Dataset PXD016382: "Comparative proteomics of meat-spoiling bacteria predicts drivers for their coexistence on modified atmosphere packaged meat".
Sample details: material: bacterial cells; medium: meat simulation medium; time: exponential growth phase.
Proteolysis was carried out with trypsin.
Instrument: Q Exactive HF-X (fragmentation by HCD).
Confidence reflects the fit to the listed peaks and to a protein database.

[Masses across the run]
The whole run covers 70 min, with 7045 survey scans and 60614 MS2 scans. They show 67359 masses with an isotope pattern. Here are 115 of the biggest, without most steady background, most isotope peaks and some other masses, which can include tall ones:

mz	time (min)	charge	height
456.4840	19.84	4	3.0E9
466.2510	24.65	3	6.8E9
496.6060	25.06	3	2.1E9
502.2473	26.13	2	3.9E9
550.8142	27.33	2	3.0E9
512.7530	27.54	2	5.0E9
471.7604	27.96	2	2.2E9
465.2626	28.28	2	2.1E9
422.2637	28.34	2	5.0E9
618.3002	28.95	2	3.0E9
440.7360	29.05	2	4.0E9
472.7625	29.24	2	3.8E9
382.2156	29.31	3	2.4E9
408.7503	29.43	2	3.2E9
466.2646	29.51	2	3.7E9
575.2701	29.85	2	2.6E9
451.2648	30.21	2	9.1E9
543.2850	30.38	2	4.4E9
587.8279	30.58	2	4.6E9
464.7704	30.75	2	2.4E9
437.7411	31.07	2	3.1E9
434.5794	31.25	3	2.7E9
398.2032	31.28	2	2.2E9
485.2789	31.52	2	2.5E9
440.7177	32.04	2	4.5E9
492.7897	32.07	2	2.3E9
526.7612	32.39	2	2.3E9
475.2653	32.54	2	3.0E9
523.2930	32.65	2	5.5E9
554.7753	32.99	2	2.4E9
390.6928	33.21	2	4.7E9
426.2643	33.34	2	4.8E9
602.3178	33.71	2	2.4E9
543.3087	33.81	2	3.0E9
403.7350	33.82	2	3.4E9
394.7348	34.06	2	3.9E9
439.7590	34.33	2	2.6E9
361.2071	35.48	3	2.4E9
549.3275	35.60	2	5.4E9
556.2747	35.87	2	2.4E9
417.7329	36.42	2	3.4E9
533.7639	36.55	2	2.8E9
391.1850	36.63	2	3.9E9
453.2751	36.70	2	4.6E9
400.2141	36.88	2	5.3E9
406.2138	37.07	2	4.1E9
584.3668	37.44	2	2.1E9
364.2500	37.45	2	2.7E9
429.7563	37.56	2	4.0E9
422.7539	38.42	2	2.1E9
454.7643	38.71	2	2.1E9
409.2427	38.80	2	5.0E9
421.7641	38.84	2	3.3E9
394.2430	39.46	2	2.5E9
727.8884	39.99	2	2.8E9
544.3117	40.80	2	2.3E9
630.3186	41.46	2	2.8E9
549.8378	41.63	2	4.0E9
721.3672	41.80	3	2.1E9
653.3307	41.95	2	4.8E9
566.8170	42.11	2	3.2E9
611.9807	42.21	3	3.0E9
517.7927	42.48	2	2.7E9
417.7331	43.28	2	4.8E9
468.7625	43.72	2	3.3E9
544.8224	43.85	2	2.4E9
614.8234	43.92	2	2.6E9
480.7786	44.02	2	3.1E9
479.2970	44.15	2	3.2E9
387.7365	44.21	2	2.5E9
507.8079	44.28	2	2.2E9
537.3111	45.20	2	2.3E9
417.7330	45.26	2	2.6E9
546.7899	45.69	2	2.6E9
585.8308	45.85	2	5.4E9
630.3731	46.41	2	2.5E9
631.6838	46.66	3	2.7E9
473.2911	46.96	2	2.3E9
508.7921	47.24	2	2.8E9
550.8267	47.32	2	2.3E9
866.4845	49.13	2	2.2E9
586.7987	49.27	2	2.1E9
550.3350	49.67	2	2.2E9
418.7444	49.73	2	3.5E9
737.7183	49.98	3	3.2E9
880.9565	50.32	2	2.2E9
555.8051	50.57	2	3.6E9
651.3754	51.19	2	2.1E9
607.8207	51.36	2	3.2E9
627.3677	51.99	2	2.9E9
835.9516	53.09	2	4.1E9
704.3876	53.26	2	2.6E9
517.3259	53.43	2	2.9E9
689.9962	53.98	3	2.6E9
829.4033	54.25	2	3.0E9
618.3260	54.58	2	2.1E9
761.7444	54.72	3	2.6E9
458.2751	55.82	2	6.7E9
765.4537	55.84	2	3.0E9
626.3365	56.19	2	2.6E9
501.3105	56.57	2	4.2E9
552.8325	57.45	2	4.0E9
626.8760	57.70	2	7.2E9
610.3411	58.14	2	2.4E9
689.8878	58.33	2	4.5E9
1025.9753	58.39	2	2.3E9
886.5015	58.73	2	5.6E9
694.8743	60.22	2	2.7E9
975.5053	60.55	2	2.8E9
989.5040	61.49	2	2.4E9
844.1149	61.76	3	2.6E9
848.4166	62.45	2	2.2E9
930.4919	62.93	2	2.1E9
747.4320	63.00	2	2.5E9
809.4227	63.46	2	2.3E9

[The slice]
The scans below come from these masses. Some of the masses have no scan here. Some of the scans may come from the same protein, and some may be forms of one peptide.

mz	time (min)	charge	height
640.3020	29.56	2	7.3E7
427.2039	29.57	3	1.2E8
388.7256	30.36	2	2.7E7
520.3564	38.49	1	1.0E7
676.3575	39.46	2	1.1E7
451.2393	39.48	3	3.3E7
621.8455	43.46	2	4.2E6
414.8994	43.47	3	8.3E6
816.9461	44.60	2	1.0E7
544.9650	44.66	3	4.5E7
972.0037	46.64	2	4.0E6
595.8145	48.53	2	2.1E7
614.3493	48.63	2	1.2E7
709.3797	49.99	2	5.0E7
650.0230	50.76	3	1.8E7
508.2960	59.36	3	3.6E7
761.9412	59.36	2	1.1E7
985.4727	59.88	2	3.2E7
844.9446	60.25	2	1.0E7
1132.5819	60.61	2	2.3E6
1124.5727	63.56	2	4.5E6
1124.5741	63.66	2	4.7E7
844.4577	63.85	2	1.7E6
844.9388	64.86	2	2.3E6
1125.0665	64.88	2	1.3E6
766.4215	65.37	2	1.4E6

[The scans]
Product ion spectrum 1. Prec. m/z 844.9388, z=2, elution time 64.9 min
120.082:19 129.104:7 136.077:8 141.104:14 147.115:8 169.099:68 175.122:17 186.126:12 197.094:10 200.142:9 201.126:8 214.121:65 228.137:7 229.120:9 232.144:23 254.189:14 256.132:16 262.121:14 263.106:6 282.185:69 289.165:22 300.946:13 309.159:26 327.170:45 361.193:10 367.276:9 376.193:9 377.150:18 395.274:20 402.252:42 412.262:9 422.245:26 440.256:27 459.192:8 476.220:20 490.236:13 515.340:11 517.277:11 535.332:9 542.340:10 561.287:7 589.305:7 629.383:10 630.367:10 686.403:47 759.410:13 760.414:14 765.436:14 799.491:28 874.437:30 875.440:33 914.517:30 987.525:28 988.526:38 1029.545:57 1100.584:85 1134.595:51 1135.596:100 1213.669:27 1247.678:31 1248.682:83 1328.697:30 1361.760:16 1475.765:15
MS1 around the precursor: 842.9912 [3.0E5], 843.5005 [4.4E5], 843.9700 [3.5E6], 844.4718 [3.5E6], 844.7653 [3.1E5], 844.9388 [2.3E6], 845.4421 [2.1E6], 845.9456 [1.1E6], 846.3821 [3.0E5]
Peptide: VNFDLAN[+0.9840]DLGNLLNR - 90%
From: Methionine--tRNA ligase (metG, A0A9Q3XSQ8)
Matched peaks:
imm F	120.08
y1	175.12
a2	186.13
b2-NH3	197.09
b2	214.12
y2	289.17
b3	361.19
FDL internal	376.19
NFD internal	377.15
y3	402.25
b4-NH3	459.19
b4	476.22
NFDL internal	490.24
y4	515.34
b5	589.31
y5	629.38
y6	686.40
y7	799.49
y8	914.52
y9	1029.55
y10	1100.58
y11	1213.67
y12	1328.70
y13	1475.77

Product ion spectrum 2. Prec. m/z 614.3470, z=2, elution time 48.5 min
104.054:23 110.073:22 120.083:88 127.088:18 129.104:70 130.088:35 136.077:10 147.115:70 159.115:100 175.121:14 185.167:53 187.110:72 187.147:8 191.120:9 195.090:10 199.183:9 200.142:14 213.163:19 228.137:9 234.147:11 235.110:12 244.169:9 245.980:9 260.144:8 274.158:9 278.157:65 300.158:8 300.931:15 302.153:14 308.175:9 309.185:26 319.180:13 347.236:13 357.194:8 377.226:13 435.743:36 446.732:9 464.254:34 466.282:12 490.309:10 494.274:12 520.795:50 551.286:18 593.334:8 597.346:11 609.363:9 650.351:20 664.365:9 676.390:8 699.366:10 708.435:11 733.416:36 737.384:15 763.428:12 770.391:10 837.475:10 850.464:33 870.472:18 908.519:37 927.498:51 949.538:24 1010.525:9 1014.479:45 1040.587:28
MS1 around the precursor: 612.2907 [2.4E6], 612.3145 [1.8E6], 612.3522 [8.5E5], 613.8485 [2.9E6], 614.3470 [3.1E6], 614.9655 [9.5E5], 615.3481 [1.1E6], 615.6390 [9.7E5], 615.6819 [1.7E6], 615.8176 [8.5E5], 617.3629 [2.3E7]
Peptide: SVIGHGWLVMK selected as M+1 - 99%
From: Methionine--tRNA ligase (metG, A0A9Q3XSQ8)
Matched peaks:
imm M	104.05
imm H	110.07
y1-H2O	129.10
y1-NH3	130.09
y1	147.12
a2	159.12
VI-CO internal	185.17
b2	187.11
GH internal	195.09
VI internal	213.16
y2-H2O	260.14
y2	278.16
IGH internal	308.18
GWL internal	357.19
y3	377.23
y7²⁺	435.74
y8²⁺	464.25
a5	466.28
y4	490.31
b5	494.27
y9²⁺	520.80
y5	676.39
y6	733.42
b7	737.38
b8	850.46
y7	870.47
y8	927.50
b9	949.54
y9	1040.59

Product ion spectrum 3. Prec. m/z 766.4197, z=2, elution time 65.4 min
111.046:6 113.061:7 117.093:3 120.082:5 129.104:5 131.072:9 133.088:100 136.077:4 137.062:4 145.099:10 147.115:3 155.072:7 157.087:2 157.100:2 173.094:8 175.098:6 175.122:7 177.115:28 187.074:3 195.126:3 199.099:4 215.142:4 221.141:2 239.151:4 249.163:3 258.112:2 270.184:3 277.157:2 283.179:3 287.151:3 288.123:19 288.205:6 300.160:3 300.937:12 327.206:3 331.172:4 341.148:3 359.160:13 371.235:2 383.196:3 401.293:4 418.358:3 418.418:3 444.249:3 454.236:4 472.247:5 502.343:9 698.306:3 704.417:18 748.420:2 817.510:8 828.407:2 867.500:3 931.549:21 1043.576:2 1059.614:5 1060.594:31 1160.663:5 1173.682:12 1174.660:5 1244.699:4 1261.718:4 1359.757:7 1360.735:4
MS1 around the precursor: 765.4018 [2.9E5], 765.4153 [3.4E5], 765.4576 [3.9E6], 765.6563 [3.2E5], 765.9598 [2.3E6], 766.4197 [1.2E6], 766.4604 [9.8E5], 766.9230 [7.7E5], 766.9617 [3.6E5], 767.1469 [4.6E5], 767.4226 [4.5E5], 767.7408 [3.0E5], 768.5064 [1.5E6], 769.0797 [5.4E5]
Peptide: TADALENIW[+15.9949]TIIR - 90%
From: Methionine--tRNA ligase (metG, A0A9Q3XSQ8)
Matched peaks:
a2	145.10
b2	173.09
y1	175.12
ADA internal	258.11
b3	288.12
y2	288.21
DAL internal	300.16
b4-H2O	341.15
b4	359.16
y3	401.29
a5	444.25
b5-H2O	454.24
b5	472.25
y4	502.34
b7-NH3	698.31
y5	704.42
y6	817.51
y7	931.55
y8-NH3	1043.58
y8	1060.59
y9	1173.68
y11	1359.76

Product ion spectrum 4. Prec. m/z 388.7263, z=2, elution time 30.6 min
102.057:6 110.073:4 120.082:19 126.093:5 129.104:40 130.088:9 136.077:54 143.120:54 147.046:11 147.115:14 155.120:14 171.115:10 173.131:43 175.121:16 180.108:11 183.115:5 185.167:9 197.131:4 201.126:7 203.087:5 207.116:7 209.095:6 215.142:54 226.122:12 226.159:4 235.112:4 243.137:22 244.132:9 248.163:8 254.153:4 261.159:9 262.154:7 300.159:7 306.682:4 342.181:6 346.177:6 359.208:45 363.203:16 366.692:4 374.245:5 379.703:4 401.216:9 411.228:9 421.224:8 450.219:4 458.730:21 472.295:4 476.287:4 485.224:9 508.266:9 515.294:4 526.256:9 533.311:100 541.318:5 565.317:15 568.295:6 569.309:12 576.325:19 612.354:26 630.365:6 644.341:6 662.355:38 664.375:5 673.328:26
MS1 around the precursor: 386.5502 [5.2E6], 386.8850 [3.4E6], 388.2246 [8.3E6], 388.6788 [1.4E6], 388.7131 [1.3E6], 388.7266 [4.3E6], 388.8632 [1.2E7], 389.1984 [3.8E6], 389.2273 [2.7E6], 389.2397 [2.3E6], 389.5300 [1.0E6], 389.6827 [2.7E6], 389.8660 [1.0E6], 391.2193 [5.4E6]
Peptide: LEGITSR selected as M+1 - 90%
From: Multifunctional fusion protein (murI, A0ABP2B836)
Matched peaks:
imm E	102.06
y1	175.12
a2	215.14
b2	243.14
y2	262.15
b3	300.16
y3-NH3	346.18
y3	363.20
y4	476.29
y5	533.31
y6-H2O	644.34
y6	662.36

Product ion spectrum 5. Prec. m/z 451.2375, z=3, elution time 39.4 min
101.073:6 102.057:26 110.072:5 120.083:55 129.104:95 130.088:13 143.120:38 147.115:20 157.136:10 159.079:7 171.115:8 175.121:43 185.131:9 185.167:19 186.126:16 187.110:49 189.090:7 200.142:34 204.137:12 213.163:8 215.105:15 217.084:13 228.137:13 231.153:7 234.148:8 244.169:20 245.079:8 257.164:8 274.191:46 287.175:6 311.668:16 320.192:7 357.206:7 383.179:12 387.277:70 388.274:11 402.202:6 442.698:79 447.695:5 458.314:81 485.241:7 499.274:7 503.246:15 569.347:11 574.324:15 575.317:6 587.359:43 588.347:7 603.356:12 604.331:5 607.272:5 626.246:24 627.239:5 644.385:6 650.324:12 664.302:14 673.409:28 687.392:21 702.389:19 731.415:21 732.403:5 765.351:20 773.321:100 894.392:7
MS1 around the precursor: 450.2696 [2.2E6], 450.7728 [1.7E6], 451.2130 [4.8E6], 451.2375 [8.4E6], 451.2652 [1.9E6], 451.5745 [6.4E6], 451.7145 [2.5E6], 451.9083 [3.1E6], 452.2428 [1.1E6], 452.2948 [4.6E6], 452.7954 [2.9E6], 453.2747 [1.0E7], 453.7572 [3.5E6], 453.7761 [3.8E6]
Peptide: TGKTDFDEALVR - 99%
From: Methionine--tRNA ligase (metG, A0A9Q3XSQ8)
Matched peaks:
imm E	102.06
imm F	120.08
b2	159.08
y1	175.12
y2-NH3	257.16
y2	274.19
b3	287.18
b7²⁺	383.18
y3	387.28
GKTD internal	402.20
y4	458.31
b5-H2O	485.24
y5-H2O	569.35
y5	587.36
b6	650.32
y6	702.39
b7	765.35
b8	894.39

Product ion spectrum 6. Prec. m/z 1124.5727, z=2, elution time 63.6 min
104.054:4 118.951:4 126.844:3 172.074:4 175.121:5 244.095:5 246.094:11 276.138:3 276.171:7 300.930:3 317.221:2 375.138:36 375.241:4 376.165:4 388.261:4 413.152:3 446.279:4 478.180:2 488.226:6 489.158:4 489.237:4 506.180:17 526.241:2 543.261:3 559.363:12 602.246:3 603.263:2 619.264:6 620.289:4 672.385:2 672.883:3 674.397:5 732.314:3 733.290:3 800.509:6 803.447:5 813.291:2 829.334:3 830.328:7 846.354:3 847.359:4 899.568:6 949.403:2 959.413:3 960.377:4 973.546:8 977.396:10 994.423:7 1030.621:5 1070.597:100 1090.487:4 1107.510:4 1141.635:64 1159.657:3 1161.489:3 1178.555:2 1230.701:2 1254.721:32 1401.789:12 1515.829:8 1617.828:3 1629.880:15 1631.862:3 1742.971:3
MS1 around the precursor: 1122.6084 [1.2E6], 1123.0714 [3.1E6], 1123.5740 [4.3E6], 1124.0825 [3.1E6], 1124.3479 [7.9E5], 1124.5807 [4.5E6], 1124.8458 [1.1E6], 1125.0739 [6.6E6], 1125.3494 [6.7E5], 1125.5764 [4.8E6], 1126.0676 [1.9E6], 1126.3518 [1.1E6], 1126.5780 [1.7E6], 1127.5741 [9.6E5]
Peptide: MNEMINNFIAPGLEDLAVTR - 99%
From: Methionine--tRNA ligase (metG, A0A9Q3XSQ8)
Matched peaks:
imm M	104.05
y1	175.12
NE internal	244.10
b2	246.09
y2	276.17
b3	375.14
y3	375.24
NNF internal	376.17
y4	446.28
NEMI internal	488.23
b4-NH3	489.16
b4	506.18
y5	559.36
b5	619.26
y6	674.40
b7-NH3	830.33
b7	847.36
y9	973.55
b8-NH3	977.40
b8	994.42
y10	1070.60
b9-NH3	1090.49
b9	1107.51
y11	1141.64
b10	1178.56
y12	1254.72
y13	1401.79
y14	1515.83
y15	1629.88
y16	1742.97

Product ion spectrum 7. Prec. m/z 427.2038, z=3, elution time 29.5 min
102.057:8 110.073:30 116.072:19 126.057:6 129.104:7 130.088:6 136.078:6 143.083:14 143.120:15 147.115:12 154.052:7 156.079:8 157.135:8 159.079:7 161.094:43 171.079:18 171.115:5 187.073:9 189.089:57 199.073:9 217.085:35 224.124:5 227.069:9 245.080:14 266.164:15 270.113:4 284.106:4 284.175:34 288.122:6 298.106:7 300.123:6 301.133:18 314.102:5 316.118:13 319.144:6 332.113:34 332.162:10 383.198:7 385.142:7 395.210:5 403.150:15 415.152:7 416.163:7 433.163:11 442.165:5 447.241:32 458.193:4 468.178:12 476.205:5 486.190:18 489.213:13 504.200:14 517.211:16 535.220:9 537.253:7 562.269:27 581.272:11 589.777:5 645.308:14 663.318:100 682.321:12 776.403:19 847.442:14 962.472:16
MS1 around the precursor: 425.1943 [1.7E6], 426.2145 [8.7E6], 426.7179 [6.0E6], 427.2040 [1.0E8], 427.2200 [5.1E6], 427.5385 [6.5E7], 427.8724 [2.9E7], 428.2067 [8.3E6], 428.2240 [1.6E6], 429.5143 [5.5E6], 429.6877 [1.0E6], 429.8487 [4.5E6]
Peptide: TSEDAITDYHK - 99%
From: Methionine--tRNA ligase (metG, A0A9Q3XSQ8)
Matched peaks:
imm E	102.06
imm H	110.07
y1-H2O	129.10
y1-NH3	130.09
imm Y	136.08
y1	147.12
DA-CO internal	159.08
a2	161.09
b2-H2O	171.08
DA internal	187.07
b2	189.09
SE-H2O internal	199.07
SE internal	217.09
y3²⁺	224.12
ED-H2O internal	227.07
ED internal	245.08
y2-H2O	266.16
y2	284.18
EDA-H2O internal	298.11
b3-H2O	300.12
YH internal	301.13
SED-H2O internal	314.10
EDA internal	316.12
SED internal	332.11
y5²⁺	332.16
SEDA internal	403.15
b4-H2O	415.15
DYH internal	416.16
b4	433.16
y3	447.24
a5	476.21
b5-H2O	486.19
b5	504.20
TDYH internal	517.21
y9-H2O²⁺	537.25
y4	562.27
y10²⁺	589.78
y5-H2O	645.31
y5	663.32
y6	776.40
y7	847.44
y8	962.47

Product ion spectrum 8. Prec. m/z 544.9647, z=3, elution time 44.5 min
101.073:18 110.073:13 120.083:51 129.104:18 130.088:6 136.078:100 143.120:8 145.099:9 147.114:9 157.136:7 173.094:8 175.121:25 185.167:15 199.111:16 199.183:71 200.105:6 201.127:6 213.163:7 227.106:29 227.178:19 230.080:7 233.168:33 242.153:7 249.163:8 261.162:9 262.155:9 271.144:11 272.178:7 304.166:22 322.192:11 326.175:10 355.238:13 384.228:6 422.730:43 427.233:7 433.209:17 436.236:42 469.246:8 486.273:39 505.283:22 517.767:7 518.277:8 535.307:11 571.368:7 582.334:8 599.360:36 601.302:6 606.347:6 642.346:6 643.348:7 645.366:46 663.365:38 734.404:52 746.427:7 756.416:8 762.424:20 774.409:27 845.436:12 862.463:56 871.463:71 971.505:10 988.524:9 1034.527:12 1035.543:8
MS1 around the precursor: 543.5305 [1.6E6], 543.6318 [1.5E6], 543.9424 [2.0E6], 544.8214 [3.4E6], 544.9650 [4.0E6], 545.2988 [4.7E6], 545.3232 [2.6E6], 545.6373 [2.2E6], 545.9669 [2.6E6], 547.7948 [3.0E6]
Peptide: SKGNVIYPEVLEER - 99%
From: Methionine--tRNA ligase (metG, A0A9Q3XSQ8)
Matched peaks:
imm Y	136.08
y1	175.12
VI-CO internal	185.17
b2-NH3	199.11
VI internal	213.16
PE internal	227.11
GNV internal	271.14
y2	304.17
PEV internal	326.18
GNVI internal	384.23
y7-H2O²⁺	427.23
y3	433.21
y7²⁺	436.24
b5-NH3	469.25
b5	486.27
y8²⁺	517.77
a6	571.37
b6-NH3	582.33
b6	599.36
y5	645.37
b7	762.42
y6	774.41
y7	871.46
b9-NH3	971.51
b9	988.52
y8	1034.53
Another precursor seems to contribute: LIQAGANVFR [z=2] - b2 227.18, y2 322.19, b3 355.24, y4 535.31, y5 606.35, y6 663.37, y7 734.40, y8 862.46

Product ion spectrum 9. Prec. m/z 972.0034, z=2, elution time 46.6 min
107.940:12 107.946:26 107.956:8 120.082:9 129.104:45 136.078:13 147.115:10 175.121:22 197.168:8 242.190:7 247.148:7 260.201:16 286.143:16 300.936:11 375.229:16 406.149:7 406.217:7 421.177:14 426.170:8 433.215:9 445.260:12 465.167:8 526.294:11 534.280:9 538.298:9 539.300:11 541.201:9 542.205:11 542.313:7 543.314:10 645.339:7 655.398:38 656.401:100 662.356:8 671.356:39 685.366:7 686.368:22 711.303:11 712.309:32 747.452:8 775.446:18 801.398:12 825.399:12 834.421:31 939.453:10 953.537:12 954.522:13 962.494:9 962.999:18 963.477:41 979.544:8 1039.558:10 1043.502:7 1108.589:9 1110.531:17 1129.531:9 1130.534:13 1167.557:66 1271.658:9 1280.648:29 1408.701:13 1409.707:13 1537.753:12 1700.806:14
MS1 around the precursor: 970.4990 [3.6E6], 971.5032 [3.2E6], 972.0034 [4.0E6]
Peptide: KIYEQLGFEYPENGVR selected as M+1 - 99%
From: Methionine--tRNA ligase (metG, A0A9Q3XSQ8)
Matched peaks:
imm F	120.08
imm Y	136.08
y1	175.12
b2	242.19
YEQ internal	421.18
y4	445.26
b5-NH3	645.34
b5	662.36
y6	671.36
a6	747.45
b6	775.45
y7	834.42
precursor-H2O²⁺	962.49
precursor-NH3²⁺	963.00
y8	963.48
b8	979.54
b9	1108.59
y9	1110.53
y10	1167.56
b10	1271.66
y11	1280.65
y12	1408.70
y12 M+1	1409.71
y13	1537.75
y14	1700.81

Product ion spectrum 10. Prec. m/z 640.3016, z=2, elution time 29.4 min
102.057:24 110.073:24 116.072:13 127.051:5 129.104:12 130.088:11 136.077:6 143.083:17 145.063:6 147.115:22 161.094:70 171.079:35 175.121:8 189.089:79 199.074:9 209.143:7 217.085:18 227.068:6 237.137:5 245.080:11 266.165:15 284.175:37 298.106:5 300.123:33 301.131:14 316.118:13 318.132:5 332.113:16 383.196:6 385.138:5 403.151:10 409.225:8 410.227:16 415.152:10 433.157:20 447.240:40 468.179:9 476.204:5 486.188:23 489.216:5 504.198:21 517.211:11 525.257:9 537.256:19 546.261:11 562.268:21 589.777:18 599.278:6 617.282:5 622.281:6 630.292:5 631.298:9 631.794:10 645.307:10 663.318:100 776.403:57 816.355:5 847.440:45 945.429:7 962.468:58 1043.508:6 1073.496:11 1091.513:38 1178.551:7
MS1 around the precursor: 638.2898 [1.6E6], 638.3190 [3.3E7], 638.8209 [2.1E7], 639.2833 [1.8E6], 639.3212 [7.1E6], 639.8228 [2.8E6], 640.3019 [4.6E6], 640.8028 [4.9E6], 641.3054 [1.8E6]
Same neutral mass as scan 7, at another charge and at about the same time. Recurring here: that scan's y2, y3, y4, y5, y6, y7, y8 and y10²⁺.
Peptide: TSEDAITDYHK - 99%
From: Methionine--tRNA ligase (metG, A0A9Q3XSQ8)
Matched peaks:
imm E	102.06
imm H	110.07
y1-H2O	129.10
y1-NH3	130.09
imm Y	136.08
y1	147.12
a2	161.09
b2-H2O	171.08
b2	189.09
SE-H2O internal	199.07
SE internal	217.09
ED-H2O internal	227.07
ED internal	245.08
y2-H2O	266.17
y2	284.18
EDA-H2O internal	298.11
b3-H2O	300.12
YH internal	301.13
EDA internal	316.12
b3	318.13
SED internal	332.11
SEDA internal	403.15
b4-H2O	415.15
b4	433.16
y3	447.24
a5	476.20
b5-H2O	486.19
b5	504.20
TDYH internal	517.21
y9-H2O²⁺	537.26
y9²⁺	546.26
y4	562.27
y10²⁺	589.78
b6-H2O	599.28
b6	617.28
precursor-H2O²⁺	631.30
precursor-NH3²⁺	631.79
y5-H2O	645.31
y5	663.32
y6	776.40
y7	847.44
y8	962.47
y9-H2O	1073.50
y9	1091.51
y10	1178.55

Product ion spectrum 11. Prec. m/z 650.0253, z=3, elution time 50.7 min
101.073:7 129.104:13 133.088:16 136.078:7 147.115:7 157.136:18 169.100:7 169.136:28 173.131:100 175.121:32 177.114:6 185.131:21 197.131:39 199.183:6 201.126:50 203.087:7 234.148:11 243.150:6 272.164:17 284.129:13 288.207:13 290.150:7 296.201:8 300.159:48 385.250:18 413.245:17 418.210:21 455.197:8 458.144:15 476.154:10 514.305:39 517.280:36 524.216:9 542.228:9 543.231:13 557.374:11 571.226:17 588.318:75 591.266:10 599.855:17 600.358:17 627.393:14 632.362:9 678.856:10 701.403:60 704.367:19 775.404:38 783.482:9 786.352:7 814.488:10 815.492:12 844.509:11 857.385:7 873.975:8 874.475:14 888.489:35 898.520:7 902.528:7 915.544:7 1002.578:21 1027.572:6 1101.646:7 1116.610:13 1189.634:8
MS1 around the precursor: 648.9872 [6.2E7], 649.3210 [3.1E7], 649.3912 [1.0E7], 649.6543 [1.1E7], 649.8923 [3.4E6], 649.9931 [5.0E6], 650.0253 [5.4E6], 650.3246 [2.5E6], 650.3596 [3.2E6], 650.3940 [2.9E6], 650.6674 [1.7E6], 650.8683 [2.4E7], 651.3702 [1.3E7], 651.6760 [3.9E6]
Peptide: TVAMINKYENGVIPELR selected as M+1 - 75%; or TVAMINKYEN[+0.9840]GVIPELR - 20%
Either deamidation, or the instrument picked a heavier isotope.
From: Methionine--tRNA ligase (metG, A0A9Q3XSQ8)
Matched peaks (best match):
imm Y	136.08
a2	173.13
y1	175.12
b2	201.13
b3	272.16
y2	288.21
y4	514.31
y5	627.39
y7	783.48
y15²⁺	873.98
y15²⁺ M+1	874.48
y10	1189.63

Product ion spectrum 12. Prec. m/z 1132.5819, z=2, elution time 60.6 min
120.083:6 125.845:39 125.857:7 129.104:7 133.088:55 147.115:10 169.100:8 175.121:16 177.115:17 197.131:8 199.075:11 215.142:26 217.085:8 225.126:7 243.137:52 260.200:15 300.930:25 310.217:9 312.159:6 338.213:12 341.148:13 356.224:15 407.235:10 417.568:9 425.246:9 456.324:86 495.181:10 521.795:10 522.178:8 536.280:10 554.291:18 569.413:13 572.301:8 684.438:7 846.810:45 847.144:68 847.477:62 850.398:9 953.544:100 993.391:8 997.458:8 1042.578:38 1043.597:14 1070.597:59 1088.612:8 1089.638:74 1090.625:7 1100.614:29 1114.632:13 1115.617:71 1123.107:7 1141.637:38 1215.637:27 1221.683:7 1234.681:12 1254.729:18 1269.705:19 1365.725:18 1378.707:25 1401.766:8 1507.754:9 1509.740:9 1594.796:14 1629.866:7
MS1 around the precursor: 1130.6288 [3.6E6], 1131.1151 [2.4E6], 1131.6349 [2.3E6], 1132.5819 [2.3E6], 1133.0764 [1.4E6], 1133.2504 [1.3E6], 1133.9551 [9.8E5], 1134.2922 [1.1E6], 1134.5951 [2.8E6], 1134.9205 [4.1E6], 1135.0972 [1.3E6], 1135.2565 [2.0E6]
Relative to scan 6, the neutral mass is about 16.02 Da heavier. Recurring here: that scan's y1, y10, y11, y12, y13 and y15.
Peptide: MNEM[+15.9949]INNFIAPGLEDLAVTR - 85%
From: Methionine--tRNA ligase (metG, A0A9Q3XSQ8)
Matched peaks:
imm F	120.08
y1	175.12
b4	522.18
b8-NH3	993.39
y10	1070.60
y11	1141.64
y12	1254.73
y13	1401.77
y15	1629.87

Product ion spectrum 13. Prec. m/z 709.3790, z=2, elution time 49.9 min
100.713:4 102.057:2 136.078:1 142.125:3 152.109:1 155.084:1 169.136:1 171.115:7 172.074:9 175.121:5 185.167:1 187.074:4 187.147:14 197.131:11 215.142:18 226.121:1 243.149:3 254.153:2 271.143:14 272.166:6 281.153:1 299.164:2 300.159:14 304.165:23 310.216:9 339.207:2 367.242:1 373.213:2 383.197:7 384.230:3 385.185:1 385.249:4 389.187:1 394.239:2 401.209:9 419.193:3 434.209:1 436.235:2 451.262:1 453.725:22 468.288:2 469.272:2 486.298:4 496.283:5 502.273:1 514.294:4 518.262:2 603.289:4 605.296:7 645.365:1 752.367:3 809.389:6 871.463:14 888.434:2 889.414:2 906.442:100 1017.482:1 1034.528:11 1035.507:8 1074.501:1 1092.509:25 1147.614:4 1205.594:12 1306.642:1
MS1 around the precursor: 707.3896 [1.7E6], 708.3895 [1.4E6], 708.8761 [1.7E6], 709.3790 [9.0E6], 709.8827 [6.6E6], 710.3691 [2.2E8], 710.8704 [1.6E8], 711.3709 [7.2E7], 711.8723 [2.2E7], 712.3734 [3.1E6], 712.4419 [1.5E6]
Relative to scan 8, the neutral mass is about 215.13 Da lighter. Shared peaks include that scan's y1, y2, y5, y7, y7²⁺ and y8. Shifted by that mass: that scan's b5 to 271.14 (b3 here), b6 to 384.23 (b4 here).
Peptide: GNVIYPEVLEER - 99%
From: Methionine--tRNA ligase (metG, A0A9Q3XSQ8)
Matched peaks:
imm E	102.06
imm Y	136.08
b2	172.07
y1	175.12
a3	243.15
b3	271.14
y2	304.17
b4	384.23
y7²⁺	436.24
y5	645.37
y7	871.46
y8	1034.53
y9	1147.61
Another precursor seems to contribute: LTLGEPGFSVDER [z=2] - b2 215.14, b4 385.25, y3 419.19, b5 514.29, y4 518.26, y5 605.30, y6 752.37, y7 809.39, y8 906.44, y10 1092.51, y11 1205.59, y12 1306.64

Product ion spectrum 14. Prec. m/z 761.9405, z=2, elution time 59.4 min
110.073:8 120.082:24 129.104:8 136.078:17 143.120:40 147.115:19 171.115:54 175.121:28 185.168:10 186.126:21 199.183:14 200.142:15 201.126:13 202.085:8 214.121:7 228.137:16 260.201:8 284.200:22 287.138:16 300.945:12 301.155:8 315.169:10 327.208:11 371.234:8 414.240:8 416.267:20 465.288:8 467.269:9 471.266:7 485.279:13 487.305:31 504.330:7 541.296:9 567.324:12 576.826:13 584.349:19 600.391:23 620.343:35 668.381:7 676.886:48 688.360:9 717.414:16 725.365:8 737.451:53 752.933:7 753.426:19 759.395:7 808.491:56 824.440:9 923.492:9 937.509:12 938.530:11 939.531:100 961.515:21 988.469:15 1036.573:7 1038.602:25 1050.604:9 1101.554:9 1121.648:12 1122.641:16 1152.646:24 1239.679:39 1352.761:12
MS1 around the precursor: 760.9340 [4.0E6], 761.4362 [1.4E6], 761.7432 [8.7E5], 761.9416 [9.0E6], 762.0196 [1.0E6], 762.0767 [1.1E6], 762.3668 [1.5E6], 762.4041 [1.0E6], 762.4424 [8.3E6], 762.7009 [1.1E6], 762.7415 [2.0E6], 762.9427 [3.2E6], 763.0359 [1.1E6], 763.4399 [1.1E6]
Peptide: AVLSNVMAHLAGALR - 99%
From: Methionine--tRNA ligase (metG, A0A9Q3XSQ8)
Matched peaks:
imm H	110.07
a2	143.12
b2	171.12
y1	175.12
NV-CO internal	186.13
LS internal	201.13
SN internal	202.09
NV internal	214.12
b3	284.20
SNV internal	301.16
LSN internal	315.17
b4	371.23
VLSN internal	414.24
y4	416.27
b5-H2O	467.27
b5	485.28
y5	487.31
b6-NH3	567.32
y11²⁺	576.83
b6	584.35
y6	600.39
y12²⁺	620.34
y13²⁺	676.89
y14-H2O²⁺	717.41
y7	737.45
precursor-H2O²⁺	752.93
precursor-NH3²⁺	753.43
y8	808.49
b9	923.49
y9	939.53
b10	1036.57
y10	1038.60
y11	1152.65
y12	1239.68
y13	1352.76

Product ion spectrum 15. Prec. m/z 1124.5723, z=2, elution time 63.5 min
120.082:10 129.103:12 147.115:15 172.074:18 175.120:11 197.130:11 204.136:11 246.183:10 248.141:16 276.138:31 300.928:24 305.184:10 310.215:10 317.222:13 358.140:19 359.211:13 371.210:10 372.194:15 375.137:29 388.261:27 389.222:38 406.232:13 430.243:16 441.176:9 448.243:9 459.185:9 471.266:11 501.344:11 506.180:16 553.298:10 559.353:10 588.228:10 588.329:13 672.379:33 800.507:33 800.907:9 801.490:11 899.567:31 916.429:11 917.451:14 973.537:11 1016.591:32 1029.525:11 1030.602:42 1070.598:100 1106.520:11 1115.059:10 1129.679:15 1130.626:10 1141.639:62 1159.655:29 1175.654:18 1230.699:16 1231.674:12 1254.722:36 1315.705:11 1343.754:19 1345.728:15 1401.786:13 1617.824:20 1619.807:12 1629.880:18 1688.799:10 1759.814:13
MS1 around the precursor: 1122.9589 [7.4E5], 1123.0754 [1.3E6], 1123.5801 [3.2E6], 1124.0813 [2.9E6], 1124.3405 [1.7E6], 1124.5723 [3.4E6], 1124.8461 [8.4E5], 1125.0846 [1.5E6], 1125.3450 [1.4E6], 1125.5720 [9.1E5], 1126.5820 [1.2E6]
The same precursor as scan 6 and at about the same time. The peaks in common include scan 6's b4, y1, y9, y10, y11, y12, y13 and y15.
Peptide: MNEMINNFIAPGLEDLAVTR - 99%
From: Methionine--tRNA ligase (metG, A0A9Q3XSQ8)
Matched peaks:
imm F	120.08
y1	175.12
b3	375.14
b4	506.18
y9	973.54
y10	1070.60
y11	1141.64
y12	1254.72
y13	1401.79
y15	1629.88

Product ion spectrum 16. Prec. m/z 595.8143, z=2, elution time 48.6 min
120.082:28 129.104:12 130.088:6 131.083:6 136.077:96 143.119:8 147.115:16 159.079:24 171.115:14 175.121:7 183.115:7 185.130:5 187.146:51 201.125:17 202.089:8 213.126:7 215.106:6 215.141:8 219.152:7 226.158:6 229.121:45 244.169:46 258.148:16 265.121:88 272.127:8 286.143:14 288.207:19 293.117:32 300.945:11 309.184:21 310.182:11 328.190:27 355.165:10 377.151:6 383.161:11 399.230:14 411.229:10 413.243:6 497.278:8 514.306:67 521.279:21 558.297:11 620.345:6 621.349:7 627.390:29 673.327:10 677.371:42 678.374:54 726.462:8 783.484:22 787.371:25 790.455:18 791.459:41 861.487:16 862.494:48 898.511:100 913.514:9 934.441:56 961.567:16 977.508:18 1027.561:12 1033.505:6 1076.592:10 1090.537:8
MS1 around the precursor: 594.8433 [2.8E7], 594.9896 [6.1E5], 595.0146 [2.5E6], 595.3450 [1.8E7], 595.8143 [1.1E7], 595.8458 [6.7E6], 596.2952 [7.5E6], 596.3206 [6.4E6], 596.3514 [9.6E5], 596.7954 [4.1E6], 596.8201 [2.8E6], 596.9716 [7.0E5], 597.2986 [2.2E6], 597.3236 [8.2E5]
Peptide: YEN[+0.9840]GVIPELR - 99%
From: Methionine--tRNA ligase (metG, A0A9Q3XSQ8)
Matched peaks:
imm Y	136.08
y1	175.12
a2	265.12
N[+0.9840]GV internal	272.13
y2	288.21
b2	293.12
y4-NH3	497.28
y4	514.31
y5	627.39
y6	726.46
y7	783.48
y8	898.51
y9	1027.56

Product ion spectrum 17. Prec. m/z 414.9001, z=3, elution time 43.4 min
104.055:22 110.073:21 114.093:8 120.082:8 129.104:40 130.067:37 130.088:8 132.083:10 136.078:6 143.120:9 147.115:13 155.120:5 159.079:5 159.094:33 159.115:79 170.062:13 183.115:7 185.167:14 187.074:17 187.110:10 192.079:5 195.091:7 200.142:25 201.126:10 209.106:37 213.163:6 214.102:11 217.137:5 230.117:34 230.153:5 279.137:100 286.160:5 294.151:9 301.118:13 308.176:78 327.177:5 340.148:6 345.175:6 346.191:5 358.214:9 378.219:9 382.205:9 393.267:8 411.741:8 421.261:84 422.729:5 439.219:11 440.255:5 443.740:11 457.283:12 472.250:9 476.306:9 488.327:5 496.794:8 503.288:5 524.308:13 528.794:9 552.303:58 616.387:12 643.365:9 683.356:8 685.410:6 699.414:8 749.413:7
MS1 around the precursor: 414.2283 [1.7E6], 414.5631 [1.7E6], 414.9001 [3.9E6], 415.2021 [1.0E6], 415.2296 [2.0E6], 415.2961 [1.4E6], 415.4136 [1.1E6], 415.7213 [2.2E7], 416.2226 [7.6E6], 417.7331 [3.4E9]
Peptide: SVIGHGWLVM[+15.9949]K - 99%
From: Methionine--tRNA ligase (metG, A0A9Q3XSQ8)
Matched peaks:
imm M	104.06
imm H	110.07
y1-H2O	129.10
y1-NH3	130.09
y1	147.12
imm W	159.09
a2	159.12
b2	187.11
y2-CH4SO	230.15
y2	294.15
IGH internal	308.18
y7-CH4SO²⁺	411.74
y8-CH4SO²⁺	440.26
y7²⁺	443.74
y8²⁺	472.25
y9-CH4SO²⁺	496.79
y9²⁺	528.79
y6-CH4SO	685.41
y6	749.41

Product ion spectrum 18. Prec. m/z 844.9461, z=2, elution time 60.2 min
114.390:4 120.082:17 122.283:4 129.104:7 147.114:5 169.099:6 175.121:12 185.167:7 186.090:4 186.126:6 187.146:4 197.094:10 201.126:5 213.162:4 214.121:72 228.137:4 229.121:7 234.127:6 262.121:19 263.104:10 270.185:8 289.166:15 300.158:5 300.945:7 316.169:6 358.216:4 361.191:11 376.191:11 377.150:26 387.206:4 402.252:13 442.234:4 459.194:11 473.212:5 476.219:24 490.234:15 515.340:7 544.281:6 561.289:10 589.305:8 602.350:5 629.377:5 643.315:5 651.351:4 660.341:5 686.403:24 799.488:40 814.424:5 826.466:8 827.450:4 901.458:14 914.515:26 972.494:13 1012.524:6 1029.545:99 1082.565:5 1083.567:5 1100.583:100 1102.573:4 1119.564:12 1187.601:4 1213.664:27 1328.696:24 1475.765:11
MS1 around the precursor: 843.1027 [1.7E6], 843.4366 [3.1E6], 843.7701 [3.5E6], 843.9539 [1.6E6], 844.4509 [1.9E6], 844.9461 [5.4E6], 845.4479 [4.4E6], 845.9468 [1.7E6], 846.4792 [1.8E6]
The same precursor as scan 1, but 5 min earlier. The peaks in common include that scan's y6, y7, y8, y9, y10, y11, y12 and y13.
Peptide: VNFDLAN[+0.9840]DLGNLLNR - 99%
From: Methionine--tRNA ligase (metG, A0A9Q3XSQ8)
Matched peaks:
imm F	120.08
y1	175.12
a2	186.13
b2-NH3	197.09
DL-CO internal	201.13
b2	214.12
NL internal	228.14
DL internal	229.12
NF-CO internal	234.13
NF internal	262.12
FD internal	263.10
y2	289.17
DLA internal	300.16
b3	361.19
FDL internal	376.19
NFD internal	377.15
y3	402.25
b4-NH3	459.19
b4	476.22
NFDL internal	490.23
y4	515.34
b5	589.31
y5	629.38
b6-NH3	643.32
b6	660.34
y6	686.40
y7	799.49
y8	914.52
y9-NH3	1012.52
y9	1029.55
y10-H2O	1082.57
y10-H2O M+1	1083.57
y10	1100.58
y11	1213.66
y12	1328.70
y13	1475.77

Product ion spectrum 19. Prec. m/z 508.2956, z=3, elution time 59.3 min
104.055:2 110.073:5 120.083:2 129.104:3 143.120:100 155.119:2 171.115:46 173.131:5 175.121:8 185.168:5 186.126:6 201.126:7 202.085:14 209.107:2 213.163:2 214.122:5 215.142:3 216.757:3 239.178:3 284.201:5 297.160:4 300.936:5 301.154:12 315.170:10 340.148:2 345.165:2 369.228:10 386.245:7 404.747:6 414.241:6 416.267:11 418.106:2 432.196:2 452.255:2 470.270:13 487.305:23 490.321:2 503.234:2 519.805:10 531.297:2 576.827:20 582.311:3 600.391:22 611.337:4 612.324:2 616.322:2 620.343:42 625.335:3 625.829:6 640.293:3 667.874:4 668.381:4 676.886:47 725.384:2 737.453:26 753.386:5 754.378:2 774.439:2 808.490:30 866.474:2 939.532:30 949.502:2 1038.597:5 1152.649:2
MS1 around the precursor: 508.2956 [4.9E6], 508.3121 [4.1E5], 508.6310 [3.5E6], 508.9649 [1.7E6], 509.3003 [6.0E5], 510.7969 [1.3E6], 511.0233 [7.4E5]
Same neutral mass as scan 14, in a different charge state and at about the same time. The peaks in common include that scan's y7, y8, y9, y10, y11, y11²⁺, y12²⁺ and y13²⁺.
Peptide: AVLSNVMAHLAGALR - 99%
From: Methionine--tRNA ligase (metG, A0A9Q3XSQ8)
Matched peaks:
imm M	104.06
imm H	110.07
a2	143.12
b2	171.12
LS-CO internal	173.13
y1	175.12
VL-CO internal	185.17
NV-CO internal	186.13
LS internal	201.13
SN internal	202.09
AH internal	209.11
VL internal	213.16
NV internal	214.12
b3	284.20
LSN-H2O internal	297.16
SNV internal	301.15
LSN internal	315.17
MAH internal	340.15
NVM internal	345.17
y7²⁺	369.23
y8²⁺	404.75
VLSN internal	414.24
y4	416.27
SNVM internal	432.20
y9²⁺	470.27
y5	487.31
y10²⁺	519.81
y11²⁺	576.83
y6	600.39
y12-H2O²⁺	611.34
y12²⁺	620.34
y13-H2O²⁺	667.87
y13-H2O²⁺ M+1	668.38
y13²⁺	676.89
y7	737.45
y8	808.49
y9	939.53
y10	1038.60
y11	1152.65

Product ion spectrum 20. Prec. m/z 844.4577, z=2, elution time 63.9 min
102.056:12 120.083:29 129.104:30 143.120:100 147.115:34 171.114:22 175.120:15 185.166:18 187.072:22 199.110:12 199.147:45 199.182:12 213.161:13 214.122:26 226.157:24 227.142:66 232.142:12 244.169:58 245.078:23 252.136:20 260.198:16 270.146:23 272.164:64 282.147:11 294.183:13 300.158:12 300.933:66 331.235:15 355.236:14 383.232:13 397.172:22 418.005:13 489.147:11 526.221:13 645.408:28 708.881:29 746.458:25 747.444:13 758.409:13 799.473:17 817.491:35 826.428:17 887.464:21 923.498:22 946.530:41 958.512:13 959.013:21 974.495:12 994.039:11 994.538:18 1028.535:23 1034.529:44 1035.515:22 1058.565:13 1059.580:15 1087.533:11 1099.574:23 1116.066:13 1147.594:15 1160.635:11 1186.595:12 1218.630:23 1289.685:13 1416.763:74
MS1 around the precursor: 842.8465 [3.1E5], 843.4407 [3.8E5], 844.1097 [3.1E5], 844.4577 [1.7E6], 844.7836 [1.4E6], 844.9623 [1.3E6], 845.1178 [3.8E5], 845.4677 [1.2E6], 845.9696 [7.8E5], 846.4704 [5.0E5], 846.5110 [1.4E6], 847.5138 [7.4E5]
Relative to scan 1, the neutral mass is about 0.96 Da lighter. Recurring here: scan 1's b2, y1 and y7.
Peptide: VNFDLANDLGNLLNR - 90%
From: Methionine--tRNA ligase (metG, A0A9Q3XSQ8)
Matched peaks:
imm F	120.08
y1	175.12
b2	214.12
y7	799.47
y9	1028.54
y10	1099.57

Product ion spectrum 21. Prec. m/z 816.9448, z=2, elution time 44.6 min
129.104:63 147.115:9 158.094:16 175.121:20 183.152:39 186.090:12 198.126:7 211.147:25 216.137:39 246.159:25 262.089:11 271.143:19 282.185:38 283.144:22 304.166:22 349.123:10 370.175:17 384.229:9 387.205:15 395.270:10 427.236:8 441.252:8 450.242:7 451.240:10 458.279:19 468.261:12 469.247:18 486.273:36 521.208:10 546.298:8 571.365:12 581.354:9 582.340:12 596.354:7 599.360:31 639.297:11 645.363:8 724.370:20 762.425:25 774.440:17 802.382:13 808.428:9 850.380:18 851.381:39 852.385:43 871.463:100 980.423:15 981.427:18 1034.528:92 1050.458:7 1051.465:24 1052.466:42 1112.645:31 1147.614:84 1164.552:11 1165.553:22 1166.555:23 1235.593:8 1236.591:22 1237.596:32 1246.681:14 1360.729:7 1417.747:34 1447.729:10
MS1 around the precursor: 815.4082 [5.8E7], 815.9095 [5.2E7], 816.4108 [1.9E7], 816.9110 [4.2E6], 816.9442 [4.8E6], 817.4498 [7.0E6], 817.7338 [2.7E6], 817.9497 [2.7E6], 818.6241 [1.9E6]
Same neutral mass as scan 8, at another charge and at about the same time. Recurring here: scan 8's b5, b6, b7, y1, y2, y5, y7 and y8.
Peptide: SKGNVIYPEVLEER - 99%
From: Methionine--tRNA ligase (metG, A0A9Q3XSQ8)
Matched peaks:
y1-NH3	158.09
y1	175.12
b2-H2O	198.13
b2	216.14
GNV internal	271.14
y2	304.17
b4-NH3	370.18
GNVI internal	384.23
b4	387.21
a5	458.28
b5-H2O	468.26
b5-NH3	469.25
b5	486.27
y4	546.30
a6	571.37
b6	599.36
y5	645.36
b7	762.43
precursor-NH3²⁺	808.43
y7	871.46
y8	1034.53
y9	1147.61
y10	1246.68
y11	1360.73
y12	1417.75

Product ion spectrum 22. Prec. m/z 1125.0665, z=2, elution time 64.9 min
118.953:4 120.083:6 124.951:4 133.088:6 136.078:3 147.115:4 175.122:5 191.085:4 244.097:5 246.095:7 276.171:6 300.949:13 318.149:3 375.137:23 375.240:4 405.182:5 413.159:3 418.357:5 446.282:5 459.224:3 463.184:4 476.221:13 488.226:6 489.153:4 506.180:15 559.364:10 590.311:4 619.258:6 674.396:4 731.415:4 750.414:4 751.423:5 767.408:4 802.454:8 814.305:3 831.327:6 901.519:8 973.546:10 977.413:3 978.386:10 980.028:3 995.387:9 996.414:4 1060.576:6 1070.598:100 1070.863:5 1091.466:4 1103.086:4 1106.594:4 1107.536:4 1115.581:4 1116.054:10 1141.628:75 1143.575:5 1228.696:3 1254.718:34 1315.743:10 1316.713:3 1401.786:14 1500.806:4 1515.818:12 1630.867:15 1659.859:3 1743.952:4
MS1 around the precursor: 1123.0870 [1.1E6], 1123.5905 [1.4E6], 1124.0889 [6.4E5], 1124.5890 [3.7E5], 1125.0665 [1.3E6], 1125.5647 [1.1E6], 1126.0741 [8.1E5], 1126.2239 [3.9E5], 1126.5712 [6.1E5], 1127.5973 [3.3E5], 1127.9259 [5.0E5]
Compared with scan 6, this peptide measures about 0.99 Da heavier. Recurring here: scan 6's y5, y6, y9, y10, y11, y12, y13 and y14. Shifted by that mass: scan 6's y15 to 1630.87, y16 to 1743.95.
Peptide: MNEMIN[+0.9840]NFIAPGLEDLAVTR - 95%
From: Methionine--tRNA ligase (metG, A0A9Q3XSQ8)
Matched peaks:
imm F	120.08
y1	175.12
NE internal	244.10
b2	246.10
y2	276.17
b3	375.14
y3	375.24
y4	446.28
NEMI internal	488.23
b4-NH3	489.15
b4	506.18
y5	559.36
b5	619.26
y6	674.40
b7-NH3	831.33
y9	973.55
b8-H2O	977.41
b8-NH3	978.39
y10	1070.60
b9-NH3	1091.47
precursor-H2O²⁺	1116.05
y11	1141.63
y12	1254.72
y13	1401.79
y14	1515.82
y15	1630.87
y16	1743.95

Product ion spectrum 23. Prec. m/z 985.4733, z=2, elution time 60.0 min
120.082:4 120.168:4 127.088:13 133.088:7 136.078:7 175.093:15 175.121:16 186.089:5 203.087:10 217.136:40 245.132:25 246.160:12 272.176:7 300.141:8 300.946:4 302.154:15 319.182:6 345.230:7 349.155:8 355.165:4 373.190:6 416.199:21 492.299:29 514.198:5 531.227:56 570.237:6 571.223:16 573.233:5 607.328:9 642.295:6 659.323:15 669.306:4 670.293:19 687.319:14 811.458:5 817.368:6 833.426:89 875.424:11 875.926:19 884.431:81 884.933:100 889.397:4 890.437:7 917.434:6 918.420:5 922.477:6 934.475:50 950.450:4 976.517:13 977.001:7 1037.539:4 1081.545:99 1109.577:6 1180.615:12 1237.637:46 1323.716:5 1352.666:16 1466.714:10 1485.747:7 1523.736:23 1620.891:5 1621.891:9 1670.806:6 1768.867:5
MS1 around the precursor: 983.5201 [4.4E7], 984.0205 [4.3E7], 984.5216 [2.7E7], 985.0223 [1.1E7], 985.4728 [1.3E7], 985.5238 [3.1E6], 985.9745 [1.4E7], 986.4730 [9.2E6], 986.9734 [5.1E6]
Peptide: AMPFGNDGVFTPEDFVAR - 99%
From: Methionine--tRNA ligase (metG, A0A9Q3XSQ8)
Matched peaks:
imm F	120.08
a2	175.09
y1	175.12
b2	203.09
PF-CO internal	217.14
PF internal	245.13
y2	246.16
b3	300.14
PFG internal	302.15
y3	345.23
PFGN internal	416.20
y4	492.30
PFGND internal	531.23
y5	607.33
y7	833.43
y16-H2O²⁺	875.42
y16-NH3²⁺	875.93
y16²⁺	884.43
y16²⁺ M+1	884.93
b9	889.40
y8	934.48
y9	1081.55
y10	1180.62
y11	1237.64
y12	1352.67
y13	1466.71
y14	1523.74
y15	1670.81

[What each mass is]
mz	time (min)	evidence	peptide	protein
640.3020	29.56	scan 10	TSEDAITDYHK	metG
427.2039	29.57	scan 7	TSEDAITDYHK	metG
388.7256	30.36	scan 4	LEGITSR selected as M+1	murI
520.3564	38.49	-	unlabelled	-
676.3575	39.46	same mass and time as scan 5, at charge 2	TGKTDFDEALVR	metG
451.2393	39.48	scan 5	TGKTDFDEALVR	metG
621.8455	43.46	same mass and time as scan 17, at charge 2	SVIGHGWLVM[+15.9949]K	metG
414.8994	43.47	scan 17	SVIGHGWLVM[+15.9949]K	metG
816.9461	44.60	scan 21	SKGNVIYPEVLEER	metG
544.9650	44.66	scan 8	SKGNVIYPEVLEER	metG
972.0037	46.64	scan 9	KIYEQLGFEYPENGVR selected as M+1	metG
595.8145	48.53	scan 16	YEN[+0.9840]GVIPELR	metG
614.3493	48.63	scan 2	SVIGHGWLVMK selected as M+1	metG
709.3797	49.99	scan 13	GNVIYPEVLEER	metG
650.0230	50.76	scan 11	TVAMINKYENGVIPELR selected as M+1 (uncertain)	metG
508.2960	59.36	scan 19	AVLSNVMAHLAGALR	metG
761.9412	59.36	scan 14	AVLSNVMAHLAGALR	metG
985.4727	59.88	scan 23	AMPFGNDGVFTPEDFVAR	metG
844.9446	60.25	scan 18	VNFDLAN[+0.9840]DLGNLLNR	metG
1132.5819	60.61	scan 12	MNEM[+15.9949]INNFIAPGLEDLAVTR	metG
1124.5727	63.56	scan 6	MNEMINNFIAPGLEDLAVTR	metG
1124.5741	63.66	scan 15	MNEMINNFIAPGLEDLAVTR	metG
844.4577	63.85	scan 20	VNFDLANDLGNLLNR	metG
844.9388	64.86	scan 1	VNFDLAN[+0.9840]DLGNLLNR	metG
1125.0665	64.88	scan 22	MNEMIN[+0.9840]NFIAPGLEDLAVTR	metG
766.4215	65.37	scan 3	TADALENIW[+15.9949]TIIR	metG

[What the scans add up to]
- Scans 1, 2, 3, 5, 6, 7, 8, 9, 10, 11, 12, 13, 14, 15, 16, 17, 18, 19, 20, 21, 22 and 23: 13 peptides of Methionine--tRNA ligase (metG, A0A9Q3XSQ8). These scans cover residues 231-250, 328-338, 345-358, 371-443, 450-462, 484-498 and 514-529 of its 703 residues.